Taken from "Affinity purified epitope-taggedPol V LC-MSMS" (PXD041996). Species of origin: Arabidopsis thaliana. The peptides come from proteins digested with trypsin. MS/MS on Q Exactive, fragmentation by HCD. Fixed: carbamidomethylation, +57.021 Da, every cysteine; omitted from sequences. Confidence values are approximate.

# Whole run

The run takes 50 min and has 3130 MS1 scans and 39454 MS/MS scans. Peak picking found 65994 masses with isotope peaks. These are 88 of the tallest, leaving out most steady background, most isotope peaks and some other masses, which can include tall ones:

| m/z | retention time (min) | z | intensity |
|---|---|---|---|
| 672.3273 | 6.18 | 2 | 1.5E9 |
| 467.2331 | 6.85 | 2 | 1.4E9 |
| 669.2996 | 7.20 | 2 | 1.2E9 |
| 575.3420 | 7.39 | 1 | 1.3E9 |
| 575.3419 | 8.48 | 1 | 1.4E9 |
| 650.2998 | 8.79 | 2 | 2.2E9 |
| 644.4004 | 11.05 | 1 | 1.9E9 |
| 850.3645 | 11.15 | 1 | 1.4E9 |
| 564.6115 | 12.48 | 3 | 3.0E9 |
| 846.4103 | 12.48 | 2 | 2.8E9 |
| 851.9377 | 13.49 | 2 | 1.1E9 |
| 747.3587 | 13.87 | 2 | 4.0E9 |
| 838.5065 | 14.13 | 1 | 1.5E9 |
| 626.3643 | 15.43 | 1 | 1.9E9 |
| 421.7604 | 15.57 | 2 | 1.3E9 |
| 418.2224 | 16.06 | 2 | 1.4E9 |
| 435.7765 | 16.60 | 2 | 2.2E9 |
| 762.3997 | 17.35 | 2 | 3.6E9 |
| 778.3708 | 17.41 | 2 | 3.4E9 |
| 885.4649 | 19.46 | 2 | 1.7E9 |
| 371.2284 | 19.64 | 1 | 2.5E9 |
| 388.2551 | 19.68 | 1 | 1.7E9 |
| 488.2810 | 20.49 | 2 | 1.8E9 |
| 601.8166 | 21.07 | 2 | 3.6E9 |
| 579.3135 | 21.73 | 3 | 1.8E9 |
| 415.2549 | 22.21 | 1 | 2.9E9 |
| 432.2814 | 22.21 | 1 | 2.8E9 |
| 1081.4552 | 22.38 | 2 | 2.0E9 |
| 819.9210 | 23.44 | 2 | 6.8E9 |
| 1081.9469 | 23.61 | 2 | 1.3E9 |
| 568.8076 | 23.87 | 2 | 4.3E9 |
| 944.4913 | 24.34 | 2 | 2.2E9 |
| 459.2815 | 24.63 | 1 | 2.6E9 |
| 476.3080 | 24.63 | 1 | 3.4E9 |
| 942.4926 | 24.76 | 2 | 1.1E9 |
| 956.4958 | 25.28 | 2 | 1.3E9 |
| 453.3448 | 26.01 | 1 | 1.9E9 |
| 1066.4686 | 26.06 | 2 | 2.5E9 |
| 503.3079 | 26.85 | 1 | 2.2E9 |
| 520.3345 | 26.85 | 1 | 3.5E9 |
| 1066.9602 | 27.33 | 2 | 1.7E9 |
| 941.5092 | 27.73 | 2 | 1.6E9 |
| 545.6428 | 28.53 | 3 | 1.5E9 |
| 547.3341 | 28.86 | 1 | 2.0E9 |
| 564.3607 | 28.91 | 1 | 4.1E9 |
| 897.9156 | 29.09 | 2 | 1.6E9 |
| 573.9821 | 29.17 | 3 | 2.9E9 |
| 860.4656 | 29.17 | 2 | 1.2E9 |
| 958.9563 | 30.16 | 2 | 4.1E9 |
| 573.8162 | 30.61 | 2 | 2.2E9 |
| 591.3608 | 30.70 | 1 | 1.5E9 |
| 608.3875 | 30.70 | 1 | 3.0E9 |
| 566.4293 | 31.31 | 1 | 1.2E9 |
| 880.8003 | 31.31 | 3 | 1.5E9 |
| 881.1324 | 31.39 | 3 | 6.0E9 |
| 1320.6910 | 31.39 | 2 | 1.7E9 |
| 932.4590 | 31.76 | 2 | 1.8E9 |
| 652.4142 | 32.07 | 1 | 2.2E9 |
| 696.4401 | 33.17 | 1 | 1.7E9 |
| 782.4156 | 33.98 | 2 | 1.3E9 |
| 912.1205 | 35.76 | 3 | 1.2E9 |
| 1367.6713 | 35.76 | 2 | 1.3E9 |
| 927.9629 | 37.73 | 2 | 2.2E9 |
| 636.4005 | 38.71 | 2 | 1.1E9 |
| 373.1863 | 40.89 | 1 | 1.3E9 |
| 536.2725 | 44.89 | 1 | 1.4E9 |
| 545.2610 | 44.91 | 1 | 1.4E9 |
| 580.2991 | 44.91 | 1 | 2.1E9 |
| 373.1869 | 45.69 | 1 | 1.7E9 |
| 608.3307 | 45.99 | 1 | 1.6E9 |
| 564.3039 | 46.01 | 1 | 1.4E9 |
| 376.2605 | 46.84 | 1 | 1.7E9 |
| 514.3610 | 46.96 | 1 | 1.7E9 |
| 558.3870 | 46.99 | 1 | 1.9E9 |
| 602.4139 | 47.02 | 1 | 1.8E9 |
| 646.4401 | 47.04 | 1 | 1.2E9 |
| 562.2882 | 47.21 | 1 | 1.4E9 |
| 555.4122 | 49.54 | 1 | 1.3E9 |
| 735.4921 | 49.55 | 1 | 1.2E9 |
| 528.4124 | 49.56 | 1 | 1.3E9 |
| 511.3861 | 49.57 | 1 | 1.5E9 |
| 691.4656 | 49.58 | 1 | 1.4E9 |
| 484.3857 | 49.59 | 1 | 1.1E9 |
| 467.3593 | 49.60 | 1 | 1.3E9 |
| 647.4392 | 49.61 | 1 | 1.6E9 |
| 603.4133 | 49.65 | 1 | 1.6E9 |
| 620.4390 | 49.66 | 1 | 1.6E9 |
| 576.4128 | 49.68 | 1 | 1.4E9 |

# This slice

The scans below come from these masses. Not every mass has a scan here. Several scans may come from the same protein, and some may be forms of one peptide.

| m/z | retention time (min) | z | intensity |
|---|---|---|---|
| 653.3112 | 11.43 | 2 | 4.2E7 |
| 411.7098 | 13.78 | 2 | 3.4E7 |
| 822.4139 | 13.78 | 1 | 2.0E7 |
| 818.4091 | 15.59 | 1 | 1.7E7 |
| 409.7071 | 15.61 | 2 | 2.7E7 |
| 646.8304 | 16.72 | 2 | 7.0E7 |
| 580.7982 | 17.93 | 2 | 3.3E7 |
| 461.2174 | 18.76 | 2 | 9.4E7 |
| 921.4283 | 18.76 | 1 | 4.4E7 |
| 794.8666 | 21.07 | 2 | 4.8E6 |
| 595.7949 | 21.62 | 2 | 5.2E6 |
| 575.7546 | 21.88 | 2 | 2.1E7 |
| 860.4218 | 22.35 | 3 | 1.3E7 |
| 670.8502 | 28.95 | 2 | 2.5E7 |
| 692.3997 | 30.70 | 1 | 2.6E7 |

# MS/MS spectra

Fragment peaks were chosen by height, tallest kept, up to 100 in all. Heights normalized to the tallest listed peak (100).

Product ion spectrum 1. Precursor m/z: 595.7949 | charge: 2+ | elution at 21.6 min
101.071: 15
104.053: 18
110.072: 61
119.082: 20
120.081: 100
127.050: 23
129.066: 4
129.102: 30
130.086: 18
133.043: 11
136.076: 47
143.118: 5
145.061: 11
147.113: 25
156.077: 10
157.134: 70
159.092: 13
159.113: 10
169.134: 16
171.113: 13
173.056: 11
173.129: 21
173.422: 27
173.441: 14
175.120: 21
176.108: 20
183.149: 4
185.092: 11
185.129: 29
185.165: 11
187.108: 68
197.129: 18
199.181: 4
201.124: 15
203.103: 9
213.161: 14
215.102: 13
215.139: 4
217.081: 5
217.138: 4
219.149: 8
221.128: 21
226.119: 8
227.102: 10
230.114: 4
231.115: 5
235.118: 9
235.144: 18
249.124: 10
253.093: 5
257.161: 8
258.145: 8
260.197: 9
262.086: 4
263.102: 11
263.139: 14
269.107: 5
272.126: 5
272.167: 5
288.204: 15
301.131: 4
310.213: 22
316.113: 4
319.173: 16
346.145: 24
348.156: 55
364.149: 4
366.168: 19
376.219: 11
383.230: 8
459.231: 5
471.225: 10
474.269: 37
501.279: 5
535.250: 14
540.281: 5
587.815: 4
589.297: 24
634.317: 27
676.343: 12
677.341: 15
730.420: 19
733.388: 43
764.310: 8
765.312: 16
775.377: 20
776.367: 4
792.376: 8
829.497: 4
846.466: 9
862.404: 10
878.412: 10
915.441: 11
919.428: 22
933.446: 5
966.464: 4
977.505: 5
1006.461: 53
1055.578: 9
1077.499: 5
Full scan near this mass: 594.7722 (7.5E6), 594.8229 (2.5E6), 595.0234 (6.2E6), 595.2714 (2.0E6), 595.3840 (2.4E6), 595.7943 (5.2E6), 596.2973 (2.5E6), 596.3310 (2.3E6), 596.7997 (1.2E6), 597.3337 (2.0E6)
Ranking:
* ALSGSWDGELR (99%)
Assignments: {"a2": 157.13, "immonium W": 159.09, "y1": 175.12, "b2": 185.13, "y2": 288.20, "y4": 474.27, "y5": 589.30, "y6": 775.38, "y7": 862.40, "y8": 919.43, "y9": 1006.46}

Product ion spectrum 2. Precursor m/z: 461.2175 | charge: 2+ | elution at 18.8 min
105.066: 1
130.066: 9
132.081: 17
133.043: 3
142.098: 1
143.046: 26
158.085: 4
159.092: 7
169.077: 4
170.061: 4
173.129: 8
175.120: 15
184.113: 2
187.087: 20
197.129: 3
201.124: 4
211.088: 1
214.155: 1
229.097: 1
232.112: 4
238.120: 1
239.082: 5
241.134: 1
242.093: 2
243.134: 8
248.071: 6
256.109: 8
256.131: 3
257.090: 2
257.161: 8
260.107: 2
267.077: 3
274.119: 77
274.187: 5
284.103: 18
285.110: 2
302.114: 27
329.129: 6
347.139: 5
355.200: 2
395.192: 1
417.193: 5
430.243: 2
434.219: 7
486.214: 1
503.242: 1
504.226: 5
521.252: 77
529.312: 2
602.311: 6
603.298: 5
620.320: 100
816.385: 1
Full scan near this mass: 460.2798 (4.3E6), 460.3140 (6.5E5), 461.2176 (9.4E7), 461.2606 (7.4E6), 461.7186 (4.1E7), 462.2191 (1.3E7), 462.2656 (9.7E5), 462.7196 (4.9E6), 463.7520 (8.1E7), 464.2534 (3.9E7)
Ranking:
* DWVSCVR (99%)
Assignments: {"immonium C(cam)": 133.04, "immonium W": 159.09, "y1": 175.12, "internal CV-CO": 232.11, "internal SC": 248.07, "y2-NH3": 257.16, "internal CV": 260.11, "a2": 274.12, "y2": 274.19, "b2-H2O": 284.10, "b2": 302.11, "internal VSC-H2O": 329.13, "internal VSC": 347.14, "y6-NH3^2+": 395.19, "y3-NH3": 417.19, "y3": 434.22, "y4-H2O": 503.24, "y4-NH3": 504.23, "y4": 521.25, "y5-H2O": 602.31, "y5-NH3": 603.30, "y5": 620.32}

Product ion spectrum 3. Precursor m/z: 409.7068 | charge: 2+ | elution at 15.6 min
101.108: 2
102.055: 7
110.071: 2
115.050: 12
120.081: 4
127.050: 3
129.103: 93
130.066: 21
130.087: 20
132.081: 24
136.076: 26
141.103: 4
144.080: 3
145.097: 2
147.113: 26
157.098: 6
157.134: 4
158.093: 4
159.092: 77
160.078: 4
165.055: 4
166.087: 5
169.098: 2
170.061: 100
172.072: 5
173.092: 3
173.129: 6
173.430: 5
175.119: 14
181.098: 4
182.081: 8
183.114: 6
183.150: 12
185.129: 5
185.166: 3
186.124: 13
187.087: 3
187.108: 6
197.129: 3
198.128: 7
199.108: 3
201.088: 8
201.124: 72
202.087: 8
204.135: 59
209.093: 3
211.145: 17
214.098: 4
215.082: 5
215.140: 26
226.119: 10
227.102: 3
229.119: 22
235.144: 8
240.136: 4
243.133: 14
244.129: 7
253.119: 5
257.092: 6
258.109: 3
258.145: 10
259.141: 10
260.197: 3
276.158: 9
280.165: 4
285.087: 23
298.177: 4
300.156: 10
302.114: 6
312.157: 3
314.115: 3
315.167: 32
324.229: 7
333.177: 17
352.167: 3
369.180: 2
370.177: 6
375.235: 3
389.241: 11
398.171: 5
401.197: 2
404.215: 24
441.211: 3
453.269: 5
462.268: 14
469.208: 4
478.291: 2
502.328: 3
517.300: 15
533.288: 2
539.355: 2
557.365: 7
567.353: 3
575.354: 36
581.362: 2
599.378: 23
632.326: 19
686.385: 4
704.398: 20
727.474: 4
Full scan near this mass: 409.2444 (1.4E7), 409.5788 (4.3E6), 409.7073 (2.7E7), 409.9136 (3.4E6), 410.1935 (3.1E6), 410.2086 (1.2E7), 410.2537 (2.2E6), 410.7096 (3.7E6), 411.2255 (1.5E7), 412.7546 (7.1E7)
Ranking:
* WDLAEGK (99%)
Assignments: {"immonium K": 101.11, "immonium E": 102.06, "y1-H2O": 129.10, "y1-NH3": 130.09, "y1": 147.11, "immonium W": 159.09, "y2-H2O": 186.12, "y2-NH3": 187.11, "y2": 204.14, "internal AEG": 258.11, "internal DLA": 300.16, "b2": 302.11, "y3-H2O": 315.17, "y3": 333.18, "precursor-NH3^2+": 401.20, "y4": 404.22, "y5": 517.30, "y6": 632.33}

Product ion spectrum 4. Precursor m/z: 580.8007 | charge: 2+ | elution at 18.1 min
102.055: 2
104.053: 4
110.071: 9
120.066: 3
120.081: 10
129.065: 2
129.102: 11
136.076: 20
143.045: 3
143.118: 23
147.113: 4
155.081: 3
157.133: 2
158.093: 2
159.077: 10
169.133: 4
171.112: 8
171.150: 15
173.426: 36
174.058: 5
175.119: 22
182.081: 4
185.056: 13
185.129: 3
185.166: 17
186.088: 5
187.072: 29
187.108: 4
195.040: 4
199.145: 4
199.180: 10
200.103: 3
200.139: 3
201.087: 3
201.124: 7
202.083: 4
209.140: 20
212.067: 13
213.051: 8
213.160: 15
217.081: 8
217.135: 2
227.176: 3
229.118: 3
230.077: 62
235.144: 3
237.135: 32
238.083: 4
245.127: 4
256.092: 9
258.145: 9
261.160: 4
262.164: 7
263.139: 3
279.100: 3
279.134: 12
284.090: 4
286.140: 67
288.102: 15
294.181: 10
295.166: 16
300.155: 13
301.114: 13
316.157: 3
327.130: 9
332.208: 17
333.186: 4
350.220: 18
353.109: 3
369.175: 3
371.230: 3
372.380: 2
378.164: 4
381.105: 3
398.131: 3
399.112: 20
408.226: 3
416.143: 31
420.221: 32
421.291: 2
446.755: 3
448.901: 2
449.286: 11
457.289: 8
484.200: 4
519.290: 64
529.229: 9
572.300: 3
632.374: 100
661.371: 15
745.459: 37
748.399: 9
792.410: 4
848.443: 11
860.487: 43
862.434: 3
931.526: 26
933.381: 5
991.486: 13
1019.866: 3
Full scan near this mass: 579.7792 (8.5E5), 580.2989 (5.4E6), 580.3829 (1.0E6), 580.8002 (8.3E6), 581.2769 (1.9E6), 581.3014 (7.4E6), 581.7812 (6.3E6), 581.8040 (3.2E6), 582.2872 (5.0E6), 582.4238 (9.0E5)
Ranking:
* DNADIIVSASR (99%)
Assignments: {"y1-NH3": 158.09, "internal SA": 159.08, "y1": 175.12, "internal IV-CO": 185.17, "internal NA": 186.09, "internal AD": 187.07, "internal VS": 187.11, "internal II-CO": 199.18, "internal DI-CO": 201.12, "a2": 202.08, "b2-H2O": 212.07, "b2-NH3": 213.05, "internal IV": 213.16, "internal II": 227.18, "internal DI": 229.12, "b2": 230.08, "y2-NH3": 245.13, "internal VSA": 258.15, "b3-NH3": 284.09, "internal ADI": 300.16, "b3": 301.11, "y3-NH3": 316.16, "y3": 333.19, "internal IVSA": 371.23, "b4-H2O": 398.13, "b4-NH3": 399.11, "b4": 416.14, "y4": 420.22, "y5": 519.29, "b5": 529.23, "y6": 632.37, "y7": 745.46, "y8": 860.49, "y9": 931.53}

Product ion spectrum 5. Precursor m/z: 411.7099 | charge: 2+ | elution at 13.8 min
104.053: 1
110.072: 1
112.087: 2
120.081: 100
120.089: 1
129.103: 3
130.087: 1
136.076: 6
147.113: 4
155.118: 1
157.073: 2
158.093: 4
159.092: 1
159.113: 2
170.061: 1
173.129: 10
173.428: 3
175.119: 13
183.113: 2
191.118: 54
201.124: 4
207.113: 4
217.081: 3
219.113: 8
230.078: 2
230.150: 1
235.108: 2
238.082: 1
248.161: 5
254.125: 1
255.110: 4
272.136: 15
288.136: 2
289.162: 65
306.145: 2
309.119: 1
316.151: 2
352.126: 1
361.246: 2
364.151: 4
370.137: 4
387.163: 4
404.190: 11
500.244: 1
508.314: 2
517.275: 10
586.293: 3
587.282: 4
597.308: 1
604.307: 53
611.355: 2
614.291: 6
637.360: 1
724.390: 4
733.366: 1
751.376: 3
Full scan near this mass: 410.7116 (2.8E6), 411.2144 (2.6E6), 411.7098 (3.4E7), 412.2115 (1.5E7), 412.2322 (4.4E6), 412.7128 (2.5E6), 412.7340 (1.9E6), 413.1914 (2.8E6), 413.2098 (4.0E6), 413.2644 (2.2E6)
Ranking:
* AFSLDNR (99%)
Assignments: {"immonium R-NH3": 112.09, "immonium F": 120.08, "y1-NH3": 158.09, "internal SL-CO": 173.13, "y1": 175.12, "internal SL-H2O": 183.11, "a2": 191.12, "internal SL": 201.12, "internal FS-CO": 207.11, "b2": 219.11, "internal DN": 230.08, "internal FS": 235.11, "y2-NH3": 272.14, "b3-H2O": 288.14, "y2": 289.16, "b3": 306.15, "internal SLD": 316.15, "y3-NH3": 387.16, "y3": 404.19, "y4-NH3": 500.24, "y4": 517.28, "y5-H2O": 586.29, "y5-NH3": 587.28, "y5": 604.31, "y6-H2O": 733.37, "y6": 751.38}

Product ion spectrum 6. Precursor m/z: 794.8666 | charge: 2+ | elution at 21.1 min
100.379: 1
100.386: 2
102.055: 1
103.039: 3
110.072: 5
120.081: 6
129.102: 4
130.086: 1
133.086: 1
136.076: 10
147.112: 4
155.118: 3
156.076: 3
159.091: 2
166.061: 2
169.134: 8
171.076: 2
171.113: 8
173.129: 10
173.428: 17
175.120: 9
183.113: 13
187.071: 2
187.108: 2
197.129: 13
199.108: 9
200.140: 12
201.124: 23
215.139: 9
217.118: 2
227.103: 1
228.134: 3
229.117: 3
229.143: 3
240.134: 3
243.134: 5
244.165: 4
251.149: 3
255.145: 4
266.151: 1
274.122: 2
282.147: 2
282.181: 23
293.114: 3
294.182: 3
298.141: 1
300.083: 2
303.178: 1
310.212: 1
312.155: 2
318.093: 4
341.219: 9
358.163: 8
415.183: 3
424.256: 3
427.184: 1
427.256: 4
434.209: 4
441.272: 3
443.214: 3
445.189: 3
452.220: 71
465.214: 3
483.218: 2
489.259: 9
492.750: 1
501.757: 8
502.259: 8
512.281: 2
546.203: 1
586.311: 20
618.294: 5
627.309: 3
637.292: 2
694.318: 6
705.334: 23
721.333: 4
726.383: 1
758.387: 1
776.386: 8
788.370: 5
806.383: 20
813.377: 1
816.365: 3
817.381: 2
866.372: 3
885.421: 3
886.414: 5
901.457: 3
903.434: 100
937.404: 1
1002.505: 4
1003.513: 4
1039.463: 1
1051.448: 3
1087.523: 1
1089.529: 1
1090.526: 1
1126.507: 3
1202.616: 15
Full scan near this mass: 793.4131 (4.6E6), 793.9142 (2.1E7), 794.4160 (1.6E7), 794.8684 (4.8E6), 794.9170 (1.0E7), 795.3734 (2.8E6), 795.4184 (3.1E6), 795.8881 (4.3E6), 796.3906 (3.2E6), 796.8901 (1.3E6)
Ranking:
* LSGEDGEISDPQWR (90%)
Assignments: {"immonium E": 102.06, "immonium W": 159.09, "a2": 173.13, "y1": 175.12, "b2-H2O": 183.11, "b2": 201.12, "b3-H2O": 240.13, "y3": 489.26, "y4": 586.31, "y6": 788.37, "y7": 901.46, "y9": 1087.52}

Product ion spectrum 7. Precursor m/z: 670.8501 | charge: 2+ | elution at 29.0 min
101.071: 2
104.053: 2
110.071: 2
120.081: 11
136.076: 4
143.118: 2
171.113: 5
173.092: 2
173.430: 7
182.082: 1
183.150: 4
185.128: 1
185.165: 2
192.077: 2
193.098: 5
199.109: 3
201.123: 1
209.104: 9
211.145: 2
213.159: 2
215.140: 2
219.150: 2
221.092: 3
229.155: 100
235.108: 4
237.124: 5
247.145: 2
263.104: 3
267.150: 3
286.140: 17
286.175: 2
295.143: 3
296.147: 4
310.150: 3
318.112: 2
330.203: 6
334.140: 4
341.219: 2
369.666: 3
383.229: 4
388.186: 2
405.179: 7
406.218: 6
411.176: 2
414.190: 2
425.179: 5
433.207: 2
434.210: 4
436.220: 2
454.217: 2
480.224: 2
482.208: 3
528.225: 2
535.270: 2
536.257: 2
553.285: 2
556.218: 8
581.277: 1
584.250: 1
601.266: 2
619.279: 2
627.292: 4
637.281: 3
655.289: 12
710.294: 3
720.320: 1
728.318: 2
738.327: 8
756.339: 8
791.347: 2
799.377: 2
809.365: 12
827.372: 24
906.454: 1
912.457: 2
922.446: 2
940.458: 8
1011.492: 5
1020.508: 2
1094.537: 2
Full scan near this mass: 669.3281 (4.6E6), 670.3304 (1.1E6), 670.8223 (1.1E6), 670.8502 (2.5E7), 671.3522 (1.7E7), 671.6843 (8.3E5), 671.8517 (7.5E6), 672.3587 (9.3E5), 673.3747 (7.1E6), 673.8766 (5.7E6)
Ranking:
* AHTDMVTAIATPI (99%)
Assignments: {"immonium M": 104.05, "immonium H": 110.07, "internal TP-CO": 171.11, "internal TA": 173.09, "internal AI": 185.13, "internal TP": 199.11, "internal VT": 201.12, "b2": 209.10, "y2-H2O": 211.15, "y2": 229.16, "internal TAI": 286.18, "b3": 310.15, "y3": 330.20, "b7-H2O^2+": 369.67, "y4-H2O": 383.23, "b8^2+": 414.19, "b4": 425.18, "a5": 528.23, "b5": 556.22, "a6": 627.29, "b6-H2O": 637.28, "b6": 655.29, "b7-H2O": 738.33, "b7": 756.34, "a8": 799.38, "b8-H2O": 809.37, "b8": 827.37, "a9": 912.46, "b9-H2O": 922.45, "b9": 940.46, "b10": 1011.49, "b11-H2O": 1094.54}

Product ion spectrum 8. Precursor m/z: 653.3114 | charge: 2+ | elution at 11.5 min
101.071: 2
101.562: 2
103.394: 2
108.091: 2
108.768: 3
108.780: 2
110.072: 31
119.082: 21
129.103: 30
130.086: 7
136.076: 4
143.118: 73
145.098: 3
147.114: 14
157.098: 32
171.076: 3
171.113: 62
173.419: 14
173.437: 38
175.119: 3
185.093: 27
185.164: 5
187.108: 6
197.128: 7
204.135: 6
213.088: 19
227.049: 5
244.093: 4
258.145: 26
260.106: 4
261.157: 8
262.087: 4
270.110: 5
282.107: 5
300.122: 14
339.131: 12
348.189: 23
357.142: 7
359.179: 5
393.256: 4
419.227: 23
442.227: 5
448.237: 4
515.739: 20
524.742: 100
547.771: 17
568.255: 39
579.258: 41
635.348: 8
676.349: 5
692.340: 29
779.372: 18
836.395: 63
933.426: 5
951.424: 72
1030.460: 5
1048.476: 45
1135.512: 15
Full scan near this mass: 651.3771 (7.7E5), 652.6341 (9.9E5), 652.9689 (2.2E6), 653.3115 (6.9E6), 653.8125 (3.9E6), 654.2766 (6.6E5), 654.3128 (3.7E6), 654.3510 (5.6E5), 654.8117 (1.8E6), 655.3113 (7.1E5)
Ranking:
* AVSPDGSLCASGGK (99%)
Assignments: {"y1-H2O": 129.10, "y1-NH3": 130.09, "a2": 143.12, "y1": 147.11, "internal SP-CO": 157.10, "b2": 171.11, "internal SP": 185.09, "y2-NH3": 187.11, "y2": 204.14, "internal PD": 213.09, "b3": 258.15, "y3": 261.16, "internal PDG": 270.11, "internal SPD": 300.12, "y4": 348.19, "internal SPDG": 357.14, "y5": 419.23, "y11-H2O^2+": 515.74, "y11^2+": 524.74, "y12^2+": 568.26, "y6": 579.26, "y7": 692.34, "y8": 779.37, "y9": 836.40, "y10": 951.42, "y11-H2O": 1030.46, "y11": 1048.48, "y12": 1135.51}

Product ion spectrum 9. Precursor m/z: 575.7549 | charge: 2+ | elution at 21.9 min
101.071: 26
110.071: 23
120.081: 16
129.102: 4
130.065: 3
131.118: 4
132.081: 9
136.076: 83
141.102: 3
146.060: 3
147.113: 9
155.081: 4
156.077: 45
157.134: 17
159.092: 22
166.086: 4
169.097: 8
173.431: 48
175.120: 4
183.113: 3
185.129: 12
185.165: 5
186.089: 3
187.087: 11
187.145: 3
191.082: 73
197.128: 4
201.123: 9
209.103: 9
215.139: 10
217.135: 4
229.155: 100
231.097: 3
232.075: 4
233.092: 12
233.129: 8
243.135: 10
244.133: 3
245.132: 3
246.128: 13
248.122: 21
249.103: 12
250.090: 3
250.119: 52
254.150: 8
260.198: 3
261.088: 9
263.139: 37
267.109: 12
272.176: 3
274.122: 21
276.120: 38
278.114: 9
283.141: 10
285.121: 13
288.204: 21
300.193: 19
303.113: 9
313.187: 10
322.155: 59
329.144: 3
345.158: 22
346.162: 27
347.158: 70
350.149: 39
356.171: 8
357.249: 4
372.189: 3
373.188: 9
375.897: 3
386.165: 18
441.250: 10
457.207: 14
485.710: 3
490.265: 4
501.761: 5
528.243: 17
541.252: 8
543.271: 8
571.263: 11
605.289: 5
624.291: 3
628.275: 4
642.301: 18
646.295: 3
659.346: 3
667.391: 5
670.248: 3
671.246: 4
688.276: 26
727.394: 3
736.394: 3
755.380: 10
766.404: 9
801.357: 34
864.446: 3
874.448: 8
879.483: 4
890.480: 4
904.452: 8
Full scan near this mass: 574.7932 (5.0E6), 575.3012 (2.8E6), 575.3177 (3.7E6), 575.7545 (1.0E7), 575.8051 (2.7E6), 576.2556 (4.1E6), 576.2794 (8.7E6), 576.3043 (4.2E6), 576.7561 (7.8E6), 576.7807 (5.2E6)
Ranking:
* YWLCAATEH (99%)
Assignments: {"immonium H": 110.07, "immonium Y": 136.08, "y1": 156.08, "immonium W": 159.09, "y2-H2O": 267.11, "y2": 285.12, "internal CAA": 303.11, "a2": 322.16, "internal LCA": 345.16, "b2": 350.15, "y3": 386.17, "y4": 457.21, "y5": 528.24, "y6": 688.28, "y7": 801.36}

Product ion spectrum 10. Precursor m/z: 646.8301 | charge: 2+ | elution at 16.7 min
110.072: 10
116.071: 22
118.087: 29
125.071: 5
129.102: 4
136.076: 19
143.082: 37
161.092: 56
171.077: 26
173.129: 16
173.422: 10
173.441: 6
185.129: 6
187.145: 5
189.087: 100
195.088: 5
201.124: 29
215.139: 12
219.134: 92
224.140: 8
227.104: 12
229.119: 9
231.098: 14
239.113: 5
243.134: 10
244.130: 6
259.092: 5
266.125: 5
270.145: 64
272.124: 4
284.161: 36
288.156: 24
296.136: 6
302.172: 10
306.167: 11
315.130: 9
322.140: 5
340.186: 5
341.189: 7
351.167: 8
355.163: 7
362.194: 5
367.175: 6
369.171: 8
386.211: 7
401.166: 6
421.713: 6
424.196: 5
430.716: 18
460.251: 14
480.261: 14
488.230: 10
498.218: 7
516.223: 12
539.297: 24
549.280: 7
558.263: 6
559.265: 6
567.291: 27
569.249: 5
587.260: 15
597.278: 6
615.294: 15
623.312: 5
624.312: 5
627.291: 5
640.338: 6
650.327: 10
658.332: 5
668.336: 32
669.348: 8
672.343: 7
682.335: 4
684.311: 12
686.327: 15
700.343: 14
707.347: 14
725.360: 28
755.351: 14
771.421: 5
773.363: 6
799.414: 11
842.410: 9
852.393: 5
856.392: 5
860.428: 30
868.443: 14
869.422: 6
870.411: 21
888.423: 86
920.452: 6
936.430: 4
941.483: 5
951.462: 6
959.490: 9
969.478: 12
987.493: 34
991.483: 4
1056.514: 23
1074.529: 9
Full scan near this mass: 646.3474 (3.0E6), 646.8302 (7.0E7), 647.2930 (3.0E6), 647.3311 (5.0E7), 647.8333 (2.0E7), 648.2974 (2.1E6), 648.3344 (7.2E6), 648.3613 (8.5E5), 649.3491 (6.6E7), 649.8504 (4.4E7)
Ranking:
* STLAGHTGYVSTV (99%)
Assignments: {"immonium H": 110.07, "y1": 118.09, "immonium Y": 136.08, "a2": 161.09, "b2-H2O": 171.08, "internal LA": 185.13, "internal TL-CO": 187.15, "b2": 189.09, "internal GH": 195.09, "y2-H2O": 201.12, "internal TL": 215.14, "y2": 219.13, "internal HT": 239.11, "internal AGH": 266.13, "b3-H2O": 284.16, "y3-H2O": 288.16, "internal GHT": 296.14, "b3": 302.17, "y3": 306.17, "internal TGY": 322.14, "internal AGHT": 367.18, "a6": 539.30, "b6-H2O": 549.28, "b6": 567.29, "b7-H2O": 650.33, "b7": 668.34, "b8-H2O": 707.35, "b8": 725.36, "a9": 860.43, "b9-H2O": 870.41, "b9": 888.42, "y9": 920.45, "b10-H2O": 969.48, "b10": 987.49, "y10": 991.48, "b11-H2O": 1056.51, "b11": 1074.53}

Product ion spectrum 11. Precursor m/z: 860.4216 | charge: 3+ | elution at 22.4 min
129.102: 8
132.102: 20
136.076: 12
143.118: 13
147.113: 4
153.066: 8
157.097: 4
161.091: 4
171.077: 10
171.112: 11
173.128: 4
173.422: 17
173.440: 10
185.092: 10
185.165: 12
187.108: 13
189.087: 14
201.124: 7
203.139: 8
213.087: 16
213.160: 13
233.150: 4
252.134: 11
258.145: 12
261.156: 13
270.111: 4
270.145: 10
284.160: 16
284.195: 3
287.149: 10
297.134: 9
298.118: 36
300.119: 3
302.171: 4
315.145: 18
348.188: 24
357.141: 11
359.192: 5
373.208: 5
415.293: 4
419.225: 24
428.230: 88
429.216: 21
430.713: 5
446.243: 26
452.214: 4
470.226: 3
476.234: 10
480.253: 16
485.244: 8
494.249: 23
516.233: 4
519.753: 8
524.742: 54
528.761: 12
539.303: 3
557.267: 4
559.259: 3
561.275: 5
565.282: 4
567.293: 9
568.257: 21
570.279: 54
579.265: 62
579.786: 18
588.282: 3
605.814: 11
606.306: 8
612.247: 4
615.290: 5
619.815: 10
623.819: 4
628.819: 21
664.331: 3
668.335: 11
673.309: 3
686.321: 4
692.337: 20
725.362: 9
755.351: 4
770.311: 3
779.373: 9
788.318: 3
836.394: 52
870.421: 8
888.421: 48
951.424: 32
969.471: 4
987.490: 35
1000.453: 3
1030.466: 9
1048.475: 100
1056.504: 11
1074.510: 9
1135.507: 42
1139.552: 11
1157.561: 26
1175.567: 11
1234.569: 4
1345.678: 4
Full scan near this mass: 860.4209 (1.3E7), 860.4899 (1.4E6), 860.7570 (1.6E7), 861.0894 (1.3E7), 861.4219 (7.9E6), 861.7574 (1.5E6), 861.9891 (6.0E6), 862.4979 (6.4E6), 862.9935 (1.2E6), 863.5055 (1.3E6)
Compared with scan 8, this peptide measures about 1273.63 Da heavier. Shared peaks include that scan's y7, y8, y9, y10, y11, y11^2+, y12 and y12^2+.
Ranking:
* STLAGHTGYVSTVAVSPDGSLCASGGK (99%)
Assignments: {"y1-H2O": 129.10, "immonium Y": 136.08, "internal VA-CO": 143.12, "y1": 147.11, "internal SP-CO": 157.10, "a2": 161.09, "b2-H2O": 171.08, "internal VA": 171.11, "internal TV-CO": 173.13, "internal SP": 185.09, "y2-NH3": 187.11, "b2": 189.09, "internal TV": 201.12, "internal PD": 213.09, "internal AVS": 258.15, "y3": 261.16, "internal PDG": 270.11, "b3-H2O": 284.16, "internal SPD": 300.12, "b3": 302.17, "y4": 348.19, "internal SPDG": 357.14, "internal STVA": 359.19, "b4": 373.21, "y5": 419.23, "internal PDGSL": 470.23, "b10-H2O^2+": 485.24, "b10^2+": 494.25, "y11-NH3^2+": 516.23, "y11^2+": 524.74, "b11-H2O^2+": 528.76, "y12-H2O^2+": 559.26, "b6": 567.29, "y12^2+": 568.26, "y6": 579.27, "b12^2+": 588.28, "b13-H2O^2+": 628.82, "b14-H2O^2+": 664.33, "b7": 668.34, "y7": 692.34, "b8": 725.36, "y8": 779.37, "y9": 836.39, "b9-H2O": 870.42, "b9": 888.42, "y10": 951.42, "b10-H2O": 969.47, "b10": 987.49, "y11-H2O": 1030.47, "y11": 1048.48, "b11-H2O": 1056.50, "b11": 1074.51, "y12": 1135.51, "y24^2+": 1139.55, "b12-H2O": 1157.56, "b12": 1175.57, "y13": 1234.57, "b14": 1345.68}

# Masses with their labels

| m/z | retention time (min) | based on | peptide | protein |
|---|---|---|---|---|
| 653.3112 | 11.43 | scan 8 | AVSPDGSLCASGGK | RACK1A (or a close relative) |
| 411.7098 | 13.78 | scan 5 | AFSLDNR | RACK1A |
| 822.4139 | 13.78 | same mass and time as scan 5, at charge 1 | AFSLDNR | RACK1A |
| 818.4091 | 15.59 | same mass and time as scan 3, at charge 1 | WDLAEGK | RACK1A (or a close relative) |
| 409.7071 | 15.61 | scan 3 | WDLAEGK | RACK1A (or a close relative) |
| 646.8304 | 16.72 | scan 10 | STLAGHTGYVSTV | RACK1A |
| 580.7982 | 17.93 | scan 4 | DNADIIVSASR | RACK1A |
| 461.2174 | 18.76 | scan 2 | DWVSCVR | RACK1A |
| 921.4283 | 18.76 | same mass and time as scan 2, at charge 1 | DWVSCVR | RACK1A |
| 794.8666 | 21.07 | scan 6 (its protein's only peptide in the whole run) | LSGEDGEISDPQWR | NUP85 (rests on one peptide) |
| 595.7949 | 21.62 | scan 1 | ALSGSWDGELR | RACK1A (or a close relative) |
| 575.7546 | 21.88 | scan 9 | YWLCAATEH | RACK1A |
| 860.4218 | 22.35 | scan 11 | STLAGHTGYVSTVAVSPDGSLCASGGK | RACK1A |
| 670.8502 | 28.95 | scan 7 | AHTDMVTAIATPI | RACK1A |
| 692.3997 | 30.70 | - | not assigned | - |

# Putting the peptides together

- Scans 1, 2, 3, 4, 5, 7, 8, 9, 10 and 11: 10 peptides of Small ribosomal subunit protein RACK1z (RACK1A, O24456). These scans cover residues 13-36, 78-88, 112-118, 151-157, 188-214, 221-227 and 248-256 of its 327 residues. 3 of the peptides could also come from a close relative.